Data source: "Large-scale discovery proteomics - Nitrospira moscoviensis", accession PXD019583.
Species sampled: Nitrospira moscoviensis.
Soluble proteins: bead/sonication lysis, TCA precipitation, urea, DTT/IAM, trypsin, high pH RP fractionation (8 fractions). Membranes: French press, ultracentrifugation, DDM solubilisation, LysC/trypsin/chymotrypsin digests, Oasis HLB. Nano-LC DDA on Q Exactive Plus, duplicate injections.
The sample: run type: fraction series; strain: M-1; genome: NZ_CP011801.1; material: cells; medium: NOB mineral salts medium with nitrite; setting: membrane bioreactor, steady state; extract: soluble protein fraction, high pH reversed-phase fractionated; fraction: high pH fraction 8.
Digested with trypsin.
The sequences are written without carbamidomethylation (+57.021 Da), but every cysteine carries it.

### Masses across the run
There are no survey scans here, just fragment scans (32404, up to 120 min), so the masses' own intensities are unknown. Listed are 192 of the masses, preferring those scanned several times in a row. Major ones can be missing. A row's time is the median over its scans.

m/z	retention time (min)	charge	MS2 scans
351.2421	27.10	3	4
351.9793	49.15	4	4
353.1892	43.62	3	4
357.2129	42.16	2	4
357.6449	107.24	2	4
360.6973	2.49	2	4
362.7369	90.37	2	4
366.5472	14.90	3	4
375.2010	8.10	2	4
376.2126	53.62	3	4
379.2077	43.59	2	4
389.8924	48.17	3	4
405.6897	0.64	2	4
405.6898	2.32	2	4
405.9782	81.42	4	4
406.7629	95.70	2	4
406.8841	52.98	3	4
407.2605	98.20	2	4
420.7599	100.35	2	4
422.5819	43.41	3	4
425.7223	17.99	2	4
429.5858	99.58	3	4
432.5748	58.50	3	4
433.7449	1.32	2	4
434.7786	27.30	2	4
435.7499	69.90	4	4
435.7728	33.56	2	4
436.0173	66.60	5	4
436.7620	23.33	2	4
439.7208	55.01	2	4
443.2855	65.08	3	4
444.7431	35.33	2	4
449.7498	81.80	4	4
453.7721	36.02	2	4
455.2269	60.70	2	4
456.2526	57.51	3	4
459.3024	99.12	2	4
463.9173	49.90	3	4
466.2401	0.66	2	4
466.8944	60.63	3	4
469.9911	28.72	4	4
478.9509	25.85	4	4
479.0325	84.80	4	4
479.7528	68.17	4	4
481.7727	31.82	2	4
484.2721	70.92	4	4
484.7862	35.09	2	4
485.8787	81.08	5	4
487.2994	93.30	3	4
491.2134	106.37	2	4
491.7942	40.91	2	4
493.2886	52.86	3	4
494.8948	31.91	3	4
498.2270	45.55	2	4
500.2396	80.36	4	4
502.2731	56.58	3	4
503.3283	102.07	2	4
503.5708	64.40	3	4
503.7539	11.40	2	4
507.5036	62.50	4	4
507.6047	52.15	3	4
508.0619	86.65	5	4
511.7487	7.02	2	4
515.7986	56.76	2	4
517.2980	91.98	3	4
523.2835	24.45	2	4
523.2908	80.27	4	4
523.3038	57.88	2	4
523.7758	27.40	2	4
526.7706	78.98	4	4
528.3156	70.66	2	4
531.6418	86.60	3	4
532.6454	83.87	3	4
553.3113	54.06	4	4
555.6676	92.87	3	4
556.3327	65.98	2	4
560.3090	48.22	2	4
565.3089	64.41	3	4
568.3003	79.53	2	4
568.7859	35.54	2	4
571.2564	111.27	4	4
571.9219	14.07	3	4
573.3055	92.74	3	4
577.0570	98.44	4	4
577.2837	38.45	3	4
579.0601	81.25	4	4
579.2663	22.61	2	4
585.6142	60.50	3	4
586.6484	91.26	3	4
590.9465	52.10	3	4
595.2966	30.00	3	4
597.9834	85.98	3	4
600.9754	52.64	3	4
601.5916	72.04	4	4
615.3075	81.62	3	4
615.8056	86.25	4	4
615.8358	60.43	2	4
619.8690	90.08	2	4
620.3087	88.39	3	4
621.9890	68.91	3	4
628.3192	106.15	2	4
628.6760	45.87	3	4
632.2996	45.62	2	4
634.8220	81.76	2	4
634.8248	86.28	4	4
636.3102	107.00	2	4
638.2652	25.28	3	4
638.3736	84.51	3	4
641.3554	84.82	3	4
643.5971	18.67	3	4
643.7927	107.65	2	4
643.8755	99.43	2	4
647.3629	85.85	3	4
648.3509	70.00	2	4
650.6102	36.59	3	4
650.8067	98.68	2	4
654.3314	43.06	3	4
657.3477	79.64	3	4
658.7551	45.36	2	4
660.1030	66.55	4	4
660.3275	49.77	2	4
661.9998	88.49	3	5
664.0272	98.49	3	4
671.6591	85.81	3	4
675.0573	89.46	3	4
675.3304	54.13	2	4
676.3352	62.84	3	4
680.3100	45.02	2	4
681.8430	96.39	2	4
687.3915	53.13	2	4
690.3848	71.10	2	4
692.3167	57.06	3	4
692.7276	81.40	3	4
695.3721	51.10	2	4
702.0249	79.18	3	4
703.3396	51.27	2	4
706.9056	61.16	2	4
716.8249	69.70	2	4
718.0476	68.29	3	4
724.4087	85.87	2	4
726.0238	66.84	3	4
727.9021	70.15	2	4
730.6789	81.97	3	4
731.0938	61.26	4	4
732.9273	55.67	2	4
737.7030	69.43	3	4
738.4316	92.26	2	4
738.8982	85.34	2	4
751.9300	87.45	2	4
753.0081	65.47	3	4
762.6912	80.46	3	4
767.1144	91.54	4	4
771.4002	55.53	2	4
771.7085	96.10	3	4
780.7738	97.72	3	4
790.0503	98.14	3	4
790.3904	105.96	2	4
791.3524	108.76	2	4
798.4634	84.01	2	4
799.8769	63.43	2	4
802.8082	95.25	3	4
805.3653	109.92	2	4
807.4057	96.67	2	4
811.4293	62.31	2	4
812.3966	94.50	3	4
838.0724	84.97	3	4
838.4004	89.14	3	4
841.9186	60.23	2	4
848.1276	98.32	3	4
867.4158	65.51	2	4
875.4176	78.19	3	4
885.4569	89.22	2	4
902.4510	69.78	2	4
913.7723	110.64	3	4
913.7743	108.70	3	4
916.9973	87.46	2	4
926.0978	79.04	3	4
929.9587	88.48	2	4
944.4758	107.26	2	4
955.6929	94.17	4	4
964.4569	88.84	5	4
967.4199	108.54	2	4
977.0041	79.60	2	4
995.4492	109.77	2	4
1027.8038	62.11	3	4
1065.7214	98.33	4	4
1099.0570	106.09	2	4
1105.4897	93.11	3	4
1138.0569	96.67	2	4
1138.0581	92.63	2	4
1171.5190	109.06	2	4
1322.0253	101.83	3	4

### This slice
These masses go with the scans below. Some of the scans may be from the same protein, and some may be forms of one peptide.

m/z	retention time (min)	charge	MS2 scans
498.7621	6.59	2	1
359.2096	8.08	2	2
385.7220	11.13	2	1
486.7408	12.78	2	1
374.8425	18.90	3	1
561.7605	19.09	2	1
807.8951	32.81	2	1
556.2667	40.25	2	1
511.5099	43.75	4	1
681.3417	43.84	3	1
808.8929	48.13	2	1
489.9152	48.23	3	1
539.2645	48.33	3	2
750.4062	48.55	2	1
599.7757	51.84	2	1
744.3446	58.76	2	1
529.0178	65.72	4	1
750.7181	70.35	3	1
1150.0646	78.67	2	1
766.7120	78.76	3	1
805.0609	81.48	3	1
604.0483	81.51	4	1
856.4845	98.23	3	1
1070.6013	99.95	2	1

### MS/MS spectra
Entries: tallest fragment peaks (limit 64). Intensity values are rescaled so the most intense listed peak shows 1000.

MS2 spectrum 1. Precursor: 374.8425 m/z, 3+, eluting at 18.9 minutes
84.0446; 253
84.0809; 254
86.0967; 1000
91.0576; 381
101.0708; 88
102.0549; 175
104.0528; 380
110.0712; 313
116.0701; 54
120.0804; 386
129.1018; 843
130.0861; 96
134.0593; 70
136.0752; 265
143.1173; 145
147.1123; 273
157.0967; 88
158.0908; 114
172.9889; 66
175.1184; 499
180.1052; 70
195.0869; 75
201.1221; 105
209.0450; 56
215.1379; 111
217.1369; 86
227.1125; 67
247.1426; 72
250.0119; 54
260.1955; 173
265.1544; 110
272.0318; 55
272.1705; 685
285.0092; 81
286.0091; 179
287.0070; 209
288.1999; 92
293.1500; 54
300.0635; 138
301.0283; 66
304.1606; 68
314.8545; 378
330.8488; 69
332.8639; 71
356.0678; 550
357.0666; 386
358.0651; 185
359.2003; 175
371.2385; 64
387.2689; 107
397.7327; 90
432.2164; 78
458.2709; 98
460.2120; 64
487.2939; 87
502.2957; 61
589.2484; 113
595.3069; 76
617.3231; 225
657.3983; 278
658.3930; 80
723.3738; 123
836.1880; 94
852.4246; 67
Fragment assignments: 175.12 (y1), 272.17 (y2), 460.21 (b4), 589.25 (b5), 158.09 (y1-NH3), 227.11 (b2-NH3), 84.04 (imm. E-H2O), 102.05 (imm. E), 120.08 (imm. F)
Likeliest peptide: SRESEFDPR (0.95)

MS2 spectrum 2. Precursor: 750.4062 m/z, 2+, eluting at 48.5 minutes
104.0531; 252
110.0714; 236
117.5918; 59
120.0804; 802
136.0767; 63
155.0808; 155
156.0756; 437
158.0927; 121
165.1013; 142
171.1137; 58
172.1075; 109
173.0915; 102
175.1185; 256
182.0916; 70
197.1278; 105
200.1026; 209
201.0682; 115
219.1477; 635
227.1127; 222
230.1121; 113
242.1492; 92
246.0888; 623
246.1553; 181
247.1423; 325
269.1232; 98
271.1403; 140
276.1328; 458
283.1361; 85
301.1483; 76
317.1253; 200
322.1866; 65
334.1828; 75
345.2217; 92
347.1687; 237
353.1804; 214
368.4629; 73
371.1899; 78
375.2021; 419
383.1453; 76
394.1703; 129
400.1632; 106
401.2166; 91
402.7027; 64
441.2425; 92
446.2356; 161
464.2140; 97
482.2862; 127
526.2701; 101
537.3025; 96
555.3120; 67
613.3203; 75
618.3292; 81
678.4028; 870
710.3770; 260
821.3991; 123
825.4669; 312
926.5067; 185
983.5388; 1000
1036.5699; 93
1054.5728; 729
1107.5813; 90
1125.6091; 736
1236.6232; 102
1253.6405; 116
Fragment assignments: 175.12 (y1), 246.16 (y2), 345.22 (y3), 482.29 (y4), 678.40 (y6), 825.47 (y7), 926.51 (y8), 983.54 (y9), 1054.57 (y10), 1125.61 (y11), 247.14 (b2), 375.20 (b3), 446.24 (b4), 158.09 (y1-NH3), 1036.57 (y10-H2O), 1107.58 (y11-H2O), 618.33 (y12-H2O++), 1236.62 (b12-H2O), 219.15 (a2), 171.11 (VA internal), 172.11 (QA-CO internal), 197.13 (PV internal), 200.10 (QA internal), 230.11 (AGT internal), 271.14 (QAA internal), 276.13 (FQ internal), 301.15 (AAGT internal), 334.18 (PVH internal), 347.17 (FQA internal), 110.07 (imm. H), 120.08 (imm. F)
Likeliest peptide: VFQAAGTFPVHVAR (0.99)

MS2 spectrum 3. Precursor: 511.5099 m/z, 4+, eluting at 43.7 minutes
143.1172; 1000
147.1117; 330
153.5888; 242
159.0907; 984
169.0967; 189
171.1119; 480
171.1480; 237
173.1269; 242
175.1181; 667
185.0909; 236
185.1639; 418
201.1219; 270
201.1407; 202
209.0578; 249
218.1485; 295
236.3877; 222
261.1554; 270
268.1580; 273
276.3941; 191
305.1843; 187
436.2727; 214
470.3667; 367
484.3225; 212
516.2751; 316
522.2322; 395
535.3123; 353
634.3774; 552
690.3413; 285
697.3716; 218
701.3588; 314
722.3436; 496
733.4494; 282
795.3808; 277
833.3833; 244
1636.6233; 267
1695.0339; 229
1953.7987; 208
Fragment assignments: 147.11 (y1), 261.16 (y2), 516.28 (y5), 701.36 (y8), 535.31 (b5), 268.16 (b5++), 634.38 (b6), 733.45 (b7), 159.09 (imm. W)
Likeliest peptide: RHAVAVVGYDWSGAGPGTNK via the M+1 peak (0.90)

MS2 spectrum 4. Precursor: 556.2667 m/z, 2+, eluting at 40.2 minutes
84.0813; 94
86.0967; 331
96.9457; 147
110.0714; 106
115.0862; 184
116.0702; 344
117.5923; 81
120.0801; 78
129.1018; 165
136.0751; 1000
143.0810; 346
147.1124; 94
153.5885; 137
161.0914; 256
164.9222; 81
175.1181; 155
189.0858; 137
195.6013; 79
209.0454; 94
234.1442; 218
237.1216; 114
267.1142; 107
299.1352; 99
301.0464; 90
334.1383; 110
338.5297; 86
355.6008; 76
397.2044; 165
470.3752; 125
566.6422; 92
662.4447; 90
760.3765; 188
Fragment assignments: 147.11 (y1), 234.14 (y2), 397.20 (y3), 760.38 (y6), 189.09 (b2), 129.10 (y1-H2O), 334.14 (b3-H2O), 161.09 (a2), 84.08 (imm. K-NH3), 86.10 (imm. L/I), 136.08 (imm. Y)
Likeliest peptide: STYYSLYSK (0.99)

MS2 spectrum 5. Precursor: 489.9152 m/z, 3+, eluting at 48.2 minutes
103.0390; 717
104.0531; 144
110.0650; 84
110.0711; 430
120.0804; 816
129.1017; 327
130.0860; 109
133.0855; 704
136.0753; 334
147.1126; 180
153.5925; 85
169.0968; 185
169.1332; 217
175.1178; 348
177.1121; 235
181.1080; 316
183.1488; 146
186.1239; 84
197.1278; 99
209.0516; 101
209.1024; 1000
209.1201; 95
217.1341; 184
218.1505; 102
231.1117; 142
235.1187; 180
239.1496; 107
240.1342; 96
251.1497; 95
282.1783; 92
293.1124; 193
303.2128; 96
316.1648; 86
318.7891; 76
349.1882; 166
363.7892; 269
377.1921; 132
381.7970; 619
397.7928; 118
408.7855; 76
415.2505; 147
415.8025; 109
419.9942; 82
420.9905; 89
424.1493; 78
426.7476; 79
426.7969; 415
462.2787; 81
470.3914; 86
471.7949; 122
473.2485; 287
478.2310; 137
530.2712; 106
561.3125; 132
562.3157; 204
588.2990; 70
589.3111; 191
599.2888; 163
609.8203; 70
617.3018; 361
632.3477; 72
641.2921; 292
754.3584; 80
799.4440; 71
Fragment assignments: 147.11 (y1), 218.15 (y2), 349.19 (y3), 478.23 (y4), 641.29 (y5), 530.27 (b4), 617.30 (b5), 129.10 (y1-H2O), 130.09 (y1-NH3), 599.29 (b5-H2O), 589.31 (a5), 104.05 (imm. M), 136.08 (imm. Y)
Likeliest peptide: LREMSPLYEMAK (0.99)

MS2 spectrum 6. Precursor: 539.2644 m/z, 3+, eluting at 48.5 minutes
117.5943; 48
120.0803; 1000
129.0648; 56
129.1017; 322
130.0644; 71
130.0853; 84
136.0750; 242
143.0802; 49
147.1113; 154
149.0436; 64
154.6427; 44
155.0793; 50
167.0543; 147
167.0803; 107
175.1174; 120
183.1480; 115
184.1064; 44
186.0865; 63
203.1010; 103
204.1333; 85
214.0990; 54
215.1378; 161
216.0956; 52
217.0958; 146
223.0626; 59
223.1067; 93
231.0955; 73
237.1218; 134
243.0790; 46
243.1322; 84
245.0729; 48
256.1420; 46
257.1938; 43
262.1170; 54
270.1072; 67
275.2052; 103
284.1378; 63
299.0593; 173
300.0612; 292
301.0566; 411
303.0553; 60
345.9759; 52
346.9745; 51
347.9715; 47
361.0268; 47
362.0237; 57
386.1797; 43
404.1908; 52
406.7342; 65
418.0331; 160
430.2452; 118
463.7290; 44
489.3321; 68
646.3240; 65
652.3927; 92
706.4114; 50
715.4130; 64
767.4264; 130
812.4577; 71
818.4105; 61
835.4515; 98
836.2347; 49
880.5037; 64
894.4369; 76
Fragment assignments: 147.11 (y1), 275.21 (y2), 489.33 (y4), 652.39 (y5), 767.43 (y6), 880.50 (y7), 262.12 (b2), 129.10 (y1-H2O), 130.09 (y1-NH3), 257.19 (y2-H2O), 120.08 (imm. F), 136.08 (imm. Y)
Likeliest peptide: FNTEDEIDYTIKK (0.99)

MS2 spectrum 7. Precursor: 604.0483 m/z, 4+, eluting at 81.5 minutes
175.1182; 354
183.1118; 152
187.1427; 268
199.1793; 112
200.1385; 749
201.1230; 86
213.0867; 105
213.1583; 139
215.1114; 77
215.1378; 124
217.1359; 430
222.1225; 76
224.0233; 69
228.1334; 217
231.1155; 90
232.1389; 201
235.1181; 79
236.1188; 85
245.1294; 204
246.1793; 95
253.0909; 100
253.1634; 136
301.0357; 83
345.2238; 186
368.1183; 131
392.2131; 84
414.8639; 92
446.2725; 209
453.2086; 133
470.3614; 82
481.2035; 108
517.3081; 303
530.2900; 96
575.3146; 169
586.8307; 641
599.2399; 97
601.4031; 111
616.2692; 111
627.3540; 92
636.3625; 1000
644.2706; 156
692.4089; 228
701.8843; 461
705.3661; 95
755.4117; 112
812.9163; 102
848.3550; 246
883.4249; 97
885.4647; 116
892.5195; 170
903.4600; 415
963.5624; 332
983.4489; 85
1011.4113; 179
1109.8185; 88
Fragment assignments: 175.12 (y1), 232.14 (y2), 345.22 (y3), 446.27 (y4), 517.31 (y5), 705.37 (y7), 903.46 (y9), 530.29 (y10++), 586.83 (y11++), 636.36 (y12++), 701.88 (y13++), 885.46 (y16++), 481.20 (b4), 644.27 (b5), 848.36 (b7), 1011.41 (b8), 883.42 (b15++), 215.11 (y2-NH3), 627.35 (y12-H2O++), 201.12 (a2), 453.21 (a4), 616.27 (a5), 187.14 (TI-CO internal), 213.16 (VL internal), 215.14 (TI internal), 231.12 (MV internal), 253.09 (DH internal), 368.12 (DDH internal)
Likeliest peptide: LDDHYFGYMVLRPTGMATIGR (0.99)

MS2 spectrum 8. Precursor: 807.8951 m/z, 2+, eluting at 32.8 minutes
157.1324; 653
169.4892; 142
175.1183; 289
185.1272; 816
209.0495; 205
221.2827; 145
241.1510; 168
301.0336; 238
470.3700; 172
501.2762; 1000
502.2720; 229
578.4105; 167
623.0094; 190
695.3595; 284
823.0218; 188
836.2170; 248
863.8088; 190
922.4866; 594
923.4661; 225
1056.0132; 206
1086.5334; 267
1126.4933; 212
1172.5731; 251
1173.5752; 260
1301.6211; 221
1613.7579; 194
Fragment assignments: 175.12 (y1), 501.28 (y4), 695.36 (y6), 922.49 (y8), 1172.57 (y10), 1301.62 (y11), 185.13 (b2), 157.13 (a2), 1173.58 (y10 M+1)
Likeliest peptide: ALEESYLNGHPTQR (0.99)

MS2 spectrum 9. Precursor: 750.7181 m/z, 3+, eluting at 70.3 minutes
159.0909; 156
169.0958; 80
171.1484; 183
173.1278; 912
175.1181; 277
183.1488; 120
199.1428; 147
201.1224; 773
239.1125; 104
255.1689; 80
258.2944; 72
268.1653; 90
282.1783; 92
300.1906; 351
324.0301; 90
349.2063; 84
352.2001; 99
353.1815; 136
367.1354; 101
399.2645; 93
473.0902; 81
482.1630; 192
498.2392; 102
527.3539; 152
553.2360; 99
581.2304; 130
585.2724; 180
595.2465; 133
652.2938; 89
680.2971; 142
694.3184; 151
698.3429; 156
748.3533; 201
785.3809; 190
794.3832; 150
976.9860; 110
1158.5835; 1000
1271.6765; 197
Fragment assignments: 175.12 (y1), 498.24 (y4), 585.27 (y5), 785.38 (y7), 1158.58 (y10), 1271.68 (y11), 201.12 (b2), 300.19 (b3), 282.18 (b3-H2O), 173.13 (a2), 171.15 (VV-CO internal), 199.14 (VV internal), 367.14 (DNH internal), 482.16 (DDNH internal)
Likeliest peptide: SLVVVDDNHLPYLSISAHDR (0.90)

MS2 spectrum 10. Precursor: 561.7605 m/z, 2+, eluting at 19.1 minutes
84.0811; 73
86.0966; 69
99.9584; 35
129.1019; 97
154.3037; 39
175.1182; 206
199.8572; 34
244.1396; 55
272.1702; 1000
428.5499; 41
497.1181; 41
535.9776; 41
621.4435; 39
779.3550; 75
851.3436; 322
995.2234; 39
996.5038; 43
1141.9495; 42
Fragment assignments: 175.12 (y1), 272.17 (y2), 244.14 (b2), 851.34 (b7)
Likeliest peptide: SRESEFDPR (0.90)

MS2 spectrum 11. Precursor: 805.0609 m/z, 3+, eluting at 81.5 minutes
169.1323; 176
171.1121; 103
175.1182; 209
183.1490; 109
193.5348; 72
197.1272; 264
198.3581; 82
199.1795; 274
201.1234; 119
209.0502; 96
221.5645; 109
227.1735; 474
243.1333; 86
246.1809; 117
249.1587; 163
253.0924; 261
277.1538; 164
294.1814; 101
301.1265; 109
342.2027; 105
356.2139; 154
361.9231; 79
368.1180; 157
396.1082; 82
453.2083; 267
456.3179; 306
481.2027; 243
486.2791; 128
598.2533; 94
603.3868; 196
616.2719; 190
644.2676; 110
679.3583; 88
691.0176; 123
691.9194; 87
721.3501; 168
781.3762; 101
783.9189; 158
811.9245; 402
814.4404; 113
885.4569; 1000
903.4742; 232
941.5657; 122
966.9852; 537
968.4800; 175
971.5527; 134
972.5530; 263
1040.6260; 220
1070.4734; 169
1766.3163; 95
Same neutral mass as scan 7, at another charge and at about the same time. Shared peaks include that scan's b4, b5, y1, y9 and y16++.
Fragment assignments: 175.12 (y1), 903.47 (y9), 811.92 (y15++), 885.46 (y16++), 966.99 (y17++), 481.20 (b4), 644.27 (b5), 201.12 (a2), 453.21 (a4), 616.27 (a5), 368.12 (DDH internal)
Likeliest peptide: LDDHYFGYMVLRPTGMATIGR (0.90)

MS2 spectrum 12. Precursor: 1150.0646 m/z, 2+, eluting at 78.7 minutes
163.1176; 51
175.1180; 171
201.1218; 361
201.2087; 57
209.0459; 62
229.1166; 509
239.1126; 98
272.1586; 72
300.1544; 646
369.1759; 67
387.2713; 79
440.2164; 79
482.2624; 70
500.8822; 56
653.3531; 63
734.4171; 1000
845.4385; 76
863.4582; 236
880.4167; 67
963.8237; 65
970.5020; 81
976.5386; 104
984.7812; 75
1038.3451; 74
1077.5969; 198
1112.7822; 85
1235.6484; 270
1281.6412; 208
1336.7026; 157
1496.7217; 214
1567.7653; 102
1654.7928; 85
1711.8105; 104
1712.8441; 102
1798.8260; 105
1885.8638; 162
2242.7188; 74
Fragment assignments: 175.12 (y1), 387.27 (y3), 734.42 (y6), 863.46 (y7), 976.54 (y8), 1077.60 (y9), 1235.65 (y11), 1336.70 (y12), 1496.72 (y13), 1567.77 (y14), 1654.79 (y15), 1711.81 (y16), 1798.83 (y17), 1885.86 (y18), 229.12 (b2), 300.15 (b3), 845.44 (y7-H2O), 482.26 (b5-H2O), 201.12 (a2), 272.16 (a3)
Likeliest peptide: DIALSSGSACTSATLEPSYVLR via the M+1 peak (0.99)

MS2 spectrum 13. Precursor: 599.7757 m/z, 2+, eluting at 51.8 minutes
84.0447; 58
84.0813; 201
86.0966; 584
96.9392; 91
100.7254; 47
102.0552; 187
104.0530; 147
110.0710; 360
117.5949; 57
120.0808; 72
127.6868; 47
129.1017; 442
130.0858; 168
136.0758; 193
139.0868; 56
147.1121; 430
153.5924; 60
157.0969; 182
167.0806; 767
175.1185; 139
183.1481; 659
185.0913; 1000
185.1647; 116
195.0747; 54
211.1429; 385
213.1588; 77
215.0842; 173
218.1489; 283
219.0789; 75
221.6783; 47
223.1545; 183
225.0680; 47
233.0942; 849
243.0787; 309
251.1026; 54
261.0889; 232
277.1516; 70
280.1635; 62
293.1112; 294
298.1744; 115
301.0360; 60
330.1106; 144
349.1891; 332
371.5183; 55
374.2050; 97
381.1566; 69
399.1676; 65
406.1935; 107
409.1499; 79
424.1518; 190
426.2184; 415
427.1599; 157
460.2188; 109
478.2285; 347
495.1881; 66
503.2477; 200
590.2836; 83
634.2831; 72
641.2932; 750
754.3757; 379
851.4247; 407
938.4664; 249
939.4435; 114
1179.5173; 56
Compared with scan 5, this peptide measures about 269.19 Da lighter. The peaks in common include that scan's y1, y2, y3, y4 and y5. Moved by the same mass: scan 5's b4 to 261.09 (b2 here).
Fragment assignments: 147.11 (y1), 218.15 (y2), 349.19 (y3), 478.23 (y4), 641.29 (y5), 754.38 (y6), 851.42 (y7), 426.22 (y7++), 938.47 (y8), 261.09 (b2), 129.10 (y1-H2O), 130.09 (y1-NH3), 460.22 (y4-H2O), 243.08 (b2-H2O), 330.11 (b3-H2O), 427.16 (b4-H2O), 102.06 (a1), 233.09 (a2), 157.10 (SP-CO internal), 167.08 (SP-H2O internal), 183.15 (PL-CO internal), 185.09 (SP internal), 211.14 (PL internal), 219.08 (MS internal), 277.15 (LY internal), 280.16 (SPL-H2O internal), 293.11 (YE internal), 298.17 (SPL internal), 374.21 (PLY internal), 406.19 (LYE internal), 424.15 (YEM internal), 495.19 (YEMA internal), 503.25 (PLYE internal), 634.28 (PLYEM internal), 84.04 (imm. E-H2O), 84.08 (imm. K-NH3), 86.10 (imm. L/I), 104.05 (imm. M), 136.08 (imm. Y)
Likeliest peptide: EMSPLYEMAK (0.99)

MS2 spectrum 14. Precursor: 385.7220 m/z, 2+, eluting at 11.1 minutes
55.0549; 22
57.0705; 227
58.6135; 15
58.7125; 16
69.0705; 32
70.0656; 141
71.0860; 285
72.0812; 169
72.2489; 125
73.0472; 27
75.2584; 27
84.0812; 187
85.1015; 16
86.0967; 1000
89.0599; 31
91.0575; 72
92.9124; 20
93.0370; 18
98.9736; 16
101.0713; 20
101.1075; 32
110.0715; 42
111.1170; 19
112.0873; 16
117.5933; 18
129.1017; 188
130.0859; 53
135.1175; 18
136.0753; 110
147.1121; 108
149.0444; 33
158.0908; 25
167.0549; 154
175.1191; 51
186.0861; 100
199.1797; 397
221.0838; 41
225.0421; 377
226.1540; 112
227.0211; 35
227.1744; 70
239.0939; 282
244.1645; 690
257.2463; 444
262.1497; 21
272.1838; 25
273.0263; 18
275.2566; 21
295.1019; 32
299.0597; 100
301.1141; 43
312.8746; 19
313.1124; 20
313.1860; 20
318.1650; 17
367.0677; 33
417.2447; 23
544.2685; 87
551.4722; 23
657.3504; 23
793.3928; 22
Fragment assignments: 147.11 (y1), 244.16 (y2), 544.27 (y5), 657.35 (y6), 227.17 (b2), 129.10 (y1-H2O), 130.09 (y1-NH3), 226.15 (y2-H2O), 199.18 (a2), 301.11 (NAD internal), 70.07 (imm. P), 84.08 (imm. K-NH3), 86.10 (imm. L/I), 101.11 (imm. K)
Likeliest peptide: LINADPK (0.95)

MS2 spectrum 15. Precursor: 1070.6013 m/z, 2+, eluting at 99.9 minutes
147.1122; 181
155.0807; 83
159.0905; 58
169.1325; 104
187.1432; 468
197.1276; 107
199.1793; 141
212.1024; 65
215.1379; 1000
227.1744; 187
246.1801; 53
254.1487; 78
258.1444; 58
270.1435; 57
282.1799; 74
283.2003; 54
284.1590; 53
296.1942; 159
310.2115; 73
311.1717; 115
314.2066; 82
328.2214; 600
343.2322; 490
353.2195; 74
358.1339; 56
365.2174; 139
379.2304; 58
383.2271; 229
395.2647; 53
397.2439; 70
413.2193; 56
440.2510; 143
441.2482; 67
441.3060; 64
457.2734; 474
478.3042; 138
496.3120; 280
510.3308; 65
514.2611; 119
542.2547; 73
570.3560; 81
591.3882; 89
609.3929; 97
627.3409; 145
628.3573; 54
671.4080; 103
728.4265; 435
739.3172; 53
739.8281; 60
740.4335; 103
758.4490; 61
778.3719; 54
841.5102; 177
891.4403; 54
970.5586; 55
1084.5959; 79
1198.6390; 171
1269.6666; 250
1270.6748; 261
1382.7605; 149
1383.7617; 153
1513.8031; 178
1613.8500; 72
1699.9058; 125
Fragment assignments: 147.11 (y1), 246.18 (y2), 343.23 (y3), 457.27 (y4), 570.36 (y5), 671.41 (y6), 728.43 (y7), 841.51 (y8), 970.56 (y9), 1084.60 (y10), 1198.64 (y11), 1269.67 (y12), 1382.76 (y13), 1513.80 (y14), 1699.91 (y16), 215.14 (b2), 328.22 (b3), 441.31 (b4), 758.45 (b7), 440.25 (y4-NH3), 197.13 (b2-H2O), 310.21 (b3-H2O), 510.33 (b5-H2O), 609.39 (b6-H2O), 740.43 (b7-H2O), 187.14 (a2), 199.18 (IL-CO internal), 212.10 (NP internal), 227.17 (IL internal), 296.19 (LIS-H2O internal), 311.17 (NPV internal), 314.21 (LIS internal), 358.13 (NNE internal), 1270.67 (y12 M+1), 1383.76 (y13 M+1)
Likeliest peptide: TILISVMLANNEIGTINPVK (0.99)

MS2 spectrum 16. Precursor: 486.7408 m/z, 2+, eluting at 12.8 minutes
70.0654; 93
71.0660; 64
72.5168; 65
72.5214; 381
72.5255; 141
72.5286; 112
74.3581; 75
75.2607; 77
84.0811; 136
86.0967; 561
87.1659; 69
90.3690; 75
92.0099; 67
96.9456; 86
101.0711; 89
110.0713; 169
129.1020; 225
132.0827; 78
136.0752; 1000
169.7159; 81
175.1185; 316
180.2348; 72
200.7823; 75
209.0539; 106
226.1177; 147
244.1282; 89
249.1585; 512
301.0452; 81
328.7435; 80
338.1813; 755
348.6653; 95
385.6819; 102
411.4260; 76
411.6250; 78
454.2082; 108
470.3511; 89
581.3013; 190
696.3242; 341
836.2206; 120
Fragment assignments: 175.12 (y1), 338.18 (y2), 581.30 (y4), 696.32 (y5), 348.67 (y5++), 249.16 (a2), 244.13 (DK internal), 84.08 (imm. K-NH3), 86.10 (imm. L/I), 136.08 (imm. Y)
Likeliest peptide: YIDKDYR (0.98)

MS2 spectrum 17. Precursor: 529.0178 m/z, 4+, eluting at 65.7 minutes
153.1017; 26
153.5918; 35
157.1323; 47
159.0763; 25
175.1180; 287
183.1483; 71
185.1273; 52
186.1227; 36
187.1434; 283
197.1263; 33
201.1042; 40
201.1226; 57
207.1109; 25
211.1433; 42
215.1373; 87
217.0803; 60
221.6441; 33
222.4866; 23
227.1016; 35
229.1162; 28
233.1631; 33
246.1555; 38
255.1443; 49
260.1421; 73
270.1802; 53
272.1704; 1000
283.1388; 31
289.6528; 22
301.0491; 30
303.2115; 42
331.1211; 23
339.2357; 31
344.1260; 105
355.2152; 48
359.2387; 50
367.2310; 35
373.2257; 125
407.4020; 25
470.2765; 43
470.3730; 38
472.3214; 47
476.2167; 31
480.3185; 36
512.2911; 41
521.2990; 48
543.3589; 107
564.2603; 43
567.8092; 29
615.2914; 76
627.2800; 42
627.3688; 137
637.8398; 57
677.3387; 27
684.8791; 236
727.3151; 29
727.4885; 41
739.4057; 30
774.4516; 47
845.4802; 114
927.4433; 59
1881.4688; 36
Fragment assignments: 175.12 (y1), 272.17 (y2), 615.29 (y5), 260.14 (b2), 373.23 (b3), 470.28 (b4), 255.14 (y2-NH3), 355.22 (b3-H2O), 339.24 (KLP internal), 344.13 (PMD internal)
Likeliest peptide: MKLPIFLDNHSTTPMDPR (0.90)

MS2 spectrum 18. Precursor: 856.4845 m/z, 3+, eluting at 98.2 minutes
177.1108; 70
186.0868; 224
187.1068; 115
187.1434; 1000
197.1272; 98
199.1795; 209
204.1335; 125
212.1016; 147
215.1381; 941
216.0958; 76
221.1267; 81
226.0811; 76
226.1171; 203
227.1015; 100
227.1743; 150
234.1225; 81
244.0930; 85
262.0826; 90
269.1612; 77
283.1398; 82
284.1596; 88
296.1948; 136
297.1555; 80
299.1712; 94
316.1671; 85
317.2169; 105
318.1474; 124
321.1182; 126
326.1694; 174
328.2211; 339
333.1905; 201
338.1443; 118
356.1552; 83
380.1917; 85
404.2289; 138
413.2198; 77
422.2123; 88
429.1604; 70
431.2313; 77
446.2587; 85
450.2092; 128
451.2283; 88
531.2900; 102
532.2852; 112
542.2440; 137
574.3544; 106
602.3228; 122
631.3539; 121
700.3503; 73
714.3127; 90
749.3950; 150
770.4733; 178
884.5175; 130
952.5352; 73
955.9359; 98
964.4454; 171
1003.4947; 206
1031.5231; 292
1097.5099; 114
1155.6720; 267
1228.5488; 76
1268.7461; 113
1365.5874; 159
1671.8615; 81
Relative to scan 15, this peptide measures about 427.24 Da heavier. Shared peaks include that scan's b2 and b3. Moved by the same mass: scan 15's y1 to 574.35 (y5 here), y3 to 770.47 (y7 here), y4 to 884.52 (y8 here), y7 to 1155.67 (y11 here), y8 to 1268.75 (y12 here).
Fragment assignments: 204.13 (y2), 317.22 (y3), 446.26 (y4), 574.35 (y5), 770.47 (y7), 884.52 (y8), 1155.67 (y11), 1268.75 (y12), 215.14 (b2), 328.22 (b3), 187.11 (y2-NH3), 197.13 (b2-H2O), 187.14 (a2), 299.17 (LAN internal), 316.17 (MLA internal), 318.15 (SVM internal), 431.23 (ISVM internal)
Likeliest peptide: TILISVMLANNEIGTINPVKEIGK (0.90)

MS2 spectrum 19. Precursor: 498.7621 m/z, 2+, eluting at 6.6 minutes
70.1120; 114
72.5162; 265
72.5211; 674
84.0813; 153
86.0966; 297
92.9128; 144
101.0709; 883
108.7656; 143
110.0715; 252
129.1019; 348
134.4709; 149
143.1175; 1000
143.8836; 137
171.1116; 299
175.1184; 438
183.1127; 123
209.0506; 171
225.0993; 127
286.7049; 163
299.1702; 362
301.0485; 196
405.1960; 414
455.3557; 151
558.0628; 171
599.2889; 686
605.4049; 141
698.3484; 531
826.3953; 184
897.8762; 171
Fragment assignments: 175.12 (y1), 599.29 (y5), 698.35 (y6), 171.11 (b2), 299.17 (b3), 405.20 (y7-NH3++), 143.12 (a2), 225.10 (SH internal), 86.10 (imm. L/I), 101.07 (imm. Q), 110.07 (imm. H)
Likeliest peptide: GLQVSHAER (0.99)

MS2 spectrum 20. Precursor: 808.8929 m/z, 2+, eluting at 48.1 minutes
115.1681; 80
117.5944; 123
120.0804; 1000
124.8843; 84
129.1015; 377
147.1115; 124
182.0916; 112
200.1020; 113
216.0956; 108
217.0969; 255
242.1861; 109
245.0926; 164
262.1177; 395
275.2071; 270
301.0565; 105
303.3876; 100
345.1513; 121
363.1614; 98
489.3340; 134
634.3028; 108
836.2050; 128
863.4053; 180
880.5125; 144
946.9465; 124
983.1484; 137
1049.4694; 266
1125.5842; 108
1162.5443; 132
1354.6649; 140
Fragment assignments: 147.11 (y1), 275.21 (y2), 489.33 (y4), 880.51 (y7), 1354.66 (y11), 262.12 (b2), 363.16 (b3), 129.10 (y1-H2O), 245.09 (b2-NH3), 345.15 (b3-H2O), 216.10 (NT internal), 242.19 (IK internal), 120.08 (imm. F)
Likeliest peptide: FNTEDEIDYTIKK via the M+1 peak (0.99)

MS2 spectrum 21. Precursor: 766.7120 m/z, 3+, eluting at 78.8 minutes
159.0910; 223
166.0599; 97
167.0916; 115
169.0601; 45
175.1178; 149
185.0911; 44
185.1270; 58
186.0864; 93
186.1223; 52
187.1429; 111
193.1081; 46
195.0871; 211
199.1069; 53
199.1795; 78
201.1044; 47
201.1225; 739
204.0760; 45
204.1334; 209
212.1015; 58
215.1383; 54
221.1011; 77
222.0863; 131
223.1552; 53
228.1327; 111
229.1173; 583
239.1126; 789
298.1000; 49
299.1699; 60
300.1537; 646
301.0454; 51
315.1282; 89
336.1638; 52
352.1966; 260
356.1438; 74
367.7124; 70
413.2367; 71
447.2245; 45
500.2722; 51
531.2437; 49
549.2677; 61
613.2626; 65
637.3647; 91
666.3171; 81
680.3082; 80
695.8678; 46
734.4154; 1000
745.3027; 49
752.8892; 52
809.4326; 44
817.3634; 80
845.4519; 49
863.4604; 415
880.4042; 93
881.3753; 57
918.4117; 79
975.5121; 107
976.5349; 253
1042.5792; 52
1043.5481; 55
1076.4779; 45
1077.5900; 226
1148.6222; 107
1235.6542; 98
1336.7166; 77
Fragment assignments: 175.12 (y1), 637.36 (y5), 734.42 (y6), 367.71 (y6++), 863.46 (y7), 976.53 (y8), 1077.59 (y9), 1148.62 (y10), 1235.65 (y11), 1336.72 (y12), 229.12 (b2), 300.15 (b3), 413.24 (b4), 500.27 (b5), 845.45 (y7-H2O), 201.12 (a2), 185.09 (PS internal), 185.13 (IA internal), 187.14 (TL-CO internal), 215.14 (TL internal), 447.22 (PSYV internal)
Likeliest peptide: DIALSSGSACTSATLEPSYVLR (0.99)

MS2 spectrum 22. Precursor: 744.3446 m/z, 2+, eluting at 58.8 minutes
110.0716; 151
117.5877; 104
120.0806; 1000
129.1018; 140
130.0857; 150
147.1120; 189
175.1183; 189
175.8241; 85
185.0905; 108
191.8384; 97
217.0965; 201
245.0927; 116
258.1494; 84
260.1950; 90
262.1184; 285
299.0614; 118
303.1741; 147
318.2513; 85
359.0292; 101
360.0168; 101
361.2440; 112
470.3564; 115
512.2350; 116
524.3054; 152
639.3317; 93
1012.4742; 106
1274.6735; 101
Against scan 6, this peptide measures about 128.10 Da lighter. Shared peaks include that scan's b2 and y1. Shifted by that mass: scan 6's y4 to 361.24 (y3 here), y5 to 524.31 (y4 here), y6 to 639.33 (y5 here).
Fragment assignments: 147.11 (y1), 260.20 (y2), 361.24 (y3), 524.31 (y4), 639.33 (y5), 262.12 (b2), 129.10 (y1-H2O), 130.09 (y1-NH3), 245.09 (b2-NH3), 120.08 (imm. F)
Likeliest peptide: FNTEDEIDYTIK (0.99)

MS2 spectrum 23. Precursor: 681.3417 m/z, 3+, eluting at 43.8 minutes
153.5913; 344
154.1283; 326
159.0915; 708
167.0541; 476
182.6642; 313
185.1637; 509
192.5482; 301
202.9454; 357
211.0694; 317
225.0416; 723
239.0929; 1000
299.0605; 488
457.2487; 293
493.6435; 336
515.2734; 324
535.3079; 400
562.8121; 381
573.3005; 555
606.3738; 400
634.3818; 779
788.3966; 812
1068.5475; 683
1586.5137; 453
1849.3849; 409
Fragment assignments: 573.30 (y6), 788.40 (y9), 535.31 (b5), 634.38 (b6), 1068.55 (b10), 159.09 (imm. W)
Likeliest peptide: RHAVAVVGYDWSGAGPGTNK (0.90)

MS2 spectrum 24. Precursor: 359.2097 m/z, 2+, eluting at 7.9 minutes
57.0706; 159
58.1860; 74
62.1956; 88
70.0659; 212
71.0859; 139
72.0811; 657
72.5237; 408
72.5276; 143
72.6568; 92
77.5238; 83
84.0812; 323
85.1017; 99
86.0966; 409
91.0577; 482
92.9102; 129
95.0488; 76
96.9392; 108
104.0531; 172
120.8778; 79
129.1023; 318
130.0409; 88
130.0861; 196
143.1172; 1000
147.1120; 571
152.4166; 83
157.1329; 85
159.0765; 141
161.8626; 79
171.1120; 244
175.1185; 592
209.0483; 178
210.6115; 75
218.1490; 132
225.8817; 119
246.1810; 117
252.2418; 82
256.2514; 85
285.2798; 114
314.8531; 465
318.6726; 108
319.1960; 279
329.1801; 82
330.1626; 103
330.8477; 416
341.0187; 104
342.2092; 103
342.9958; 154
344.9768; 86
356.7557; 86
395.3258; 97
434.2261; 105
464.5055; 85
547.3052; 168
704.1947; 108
Fragment assignments: 147.11 (y1), 218.15 (y2), 319.20 (y3), 434.23 (y4), 547.31 (y5), 171.11 (b2), 129.10 (y1-H2O), 130.09 (y1-NH3), 143.12 (a2), 330.16 (LDT internal), 72.08 (imm. V), 84.08 (imm. K-NH3), 86.10 (imm. L/I)
Likeliest peptide: AVLDTAK (0.99)

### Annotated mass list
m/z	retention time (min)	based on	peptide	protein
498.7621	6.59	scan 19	GLQVSHAER	Uncharacterized protein (A0A0K2GJS9)
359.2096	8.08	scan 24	AVLDTAK	iscS
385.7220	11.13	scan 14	LINADPK	iscS
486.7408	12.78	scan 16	YIDKDYR	Uncharacterized protein (A0A0K2GJS9)
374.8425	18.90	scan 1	SRESEFDPR	Uncharacterized protein (A0A0K2GJS9)
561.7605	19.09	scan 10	SRESEFDPR	Uncharacterized protein (A0A0K2GJS9)
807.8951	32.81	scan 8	ALEESYLNGHPTQR	iscS
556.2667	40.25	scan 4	STYYSLYSK	Uncharacterized protein (A0A0K2GJS9)
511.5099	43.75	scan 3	RHAVAVVGYDWSGAGPGTNK via the M+1 peak	Uncharacterized protein (A0A0K2GJS9)
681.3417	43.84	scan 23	RHAVAVVGYDWSGAGPGTNK	Uncharacterized protein (A0A0K2GJS9)
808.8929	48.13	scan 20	FNTEDEIDYTIKK via the M+1 peak	iscS
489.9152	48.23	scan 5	LREMSPLYEMAK	iscS
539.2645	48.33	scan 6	FNTEDEIDYTIKK	iscS
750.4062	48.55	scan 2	VFQAAGTFPVHVAR	Uncharacterized protein (A0A0K2GJS9)
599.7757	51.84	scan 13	EMSPLYEMAK	iscS
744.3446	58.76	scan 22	FNTEDEIDYTIK	iscS
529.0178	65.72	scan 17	MKLPIFLDNHSTTPMDPR	iscS
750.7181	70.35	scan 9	SLVVVDDNHLPYLSISAHDR	Uncharacterized protein (A0A0K2GJS9)
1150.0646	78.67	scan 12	DIALSSGSACTSATLEPSYVLR via the M+1 peak	iscS
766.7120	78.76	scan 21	DIALSSGSACTSATLEPSYVLR	iscS
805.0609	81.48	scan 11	LDDHYFGYMVLRPTGMATIGR	Uncharacterized protein (A0A0K2GJS9)
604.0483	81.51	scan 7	LDDHYFGYMVLRPTGMATIGR	Uncharacterized protein (A0A0K2GJS9)
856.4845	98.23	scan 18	TILISVMLANNEIGTINPVKEIGK	iscS
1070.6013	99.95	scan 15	TILISVMLANNEIGTINPVK	iscS

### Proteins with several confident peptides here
- Scans 1, 2, 3, 4, 7, 9, 10, 11, 16, 19 and 23: 8 peptides of Uncharacterized protein (NITMOv2_4842, A0A0K2GJS9). These scans cover residues 51-66, 101-121, 211-233, 263-282, 293-312 and 384-392 of its 490 residues.
- Scans 5, 6, 8, 12, 13, 14, 15, 17, 18, 20, 21, 22 and 24: 11 peptides of Cysteine desulfurase IscS (iscS, A0A0K2GIC1). These scans cover residues 1-18, 59-65, 104-110, 144-167, 284-297, 320-341, 361-373 and 381-392 of its 405 residues.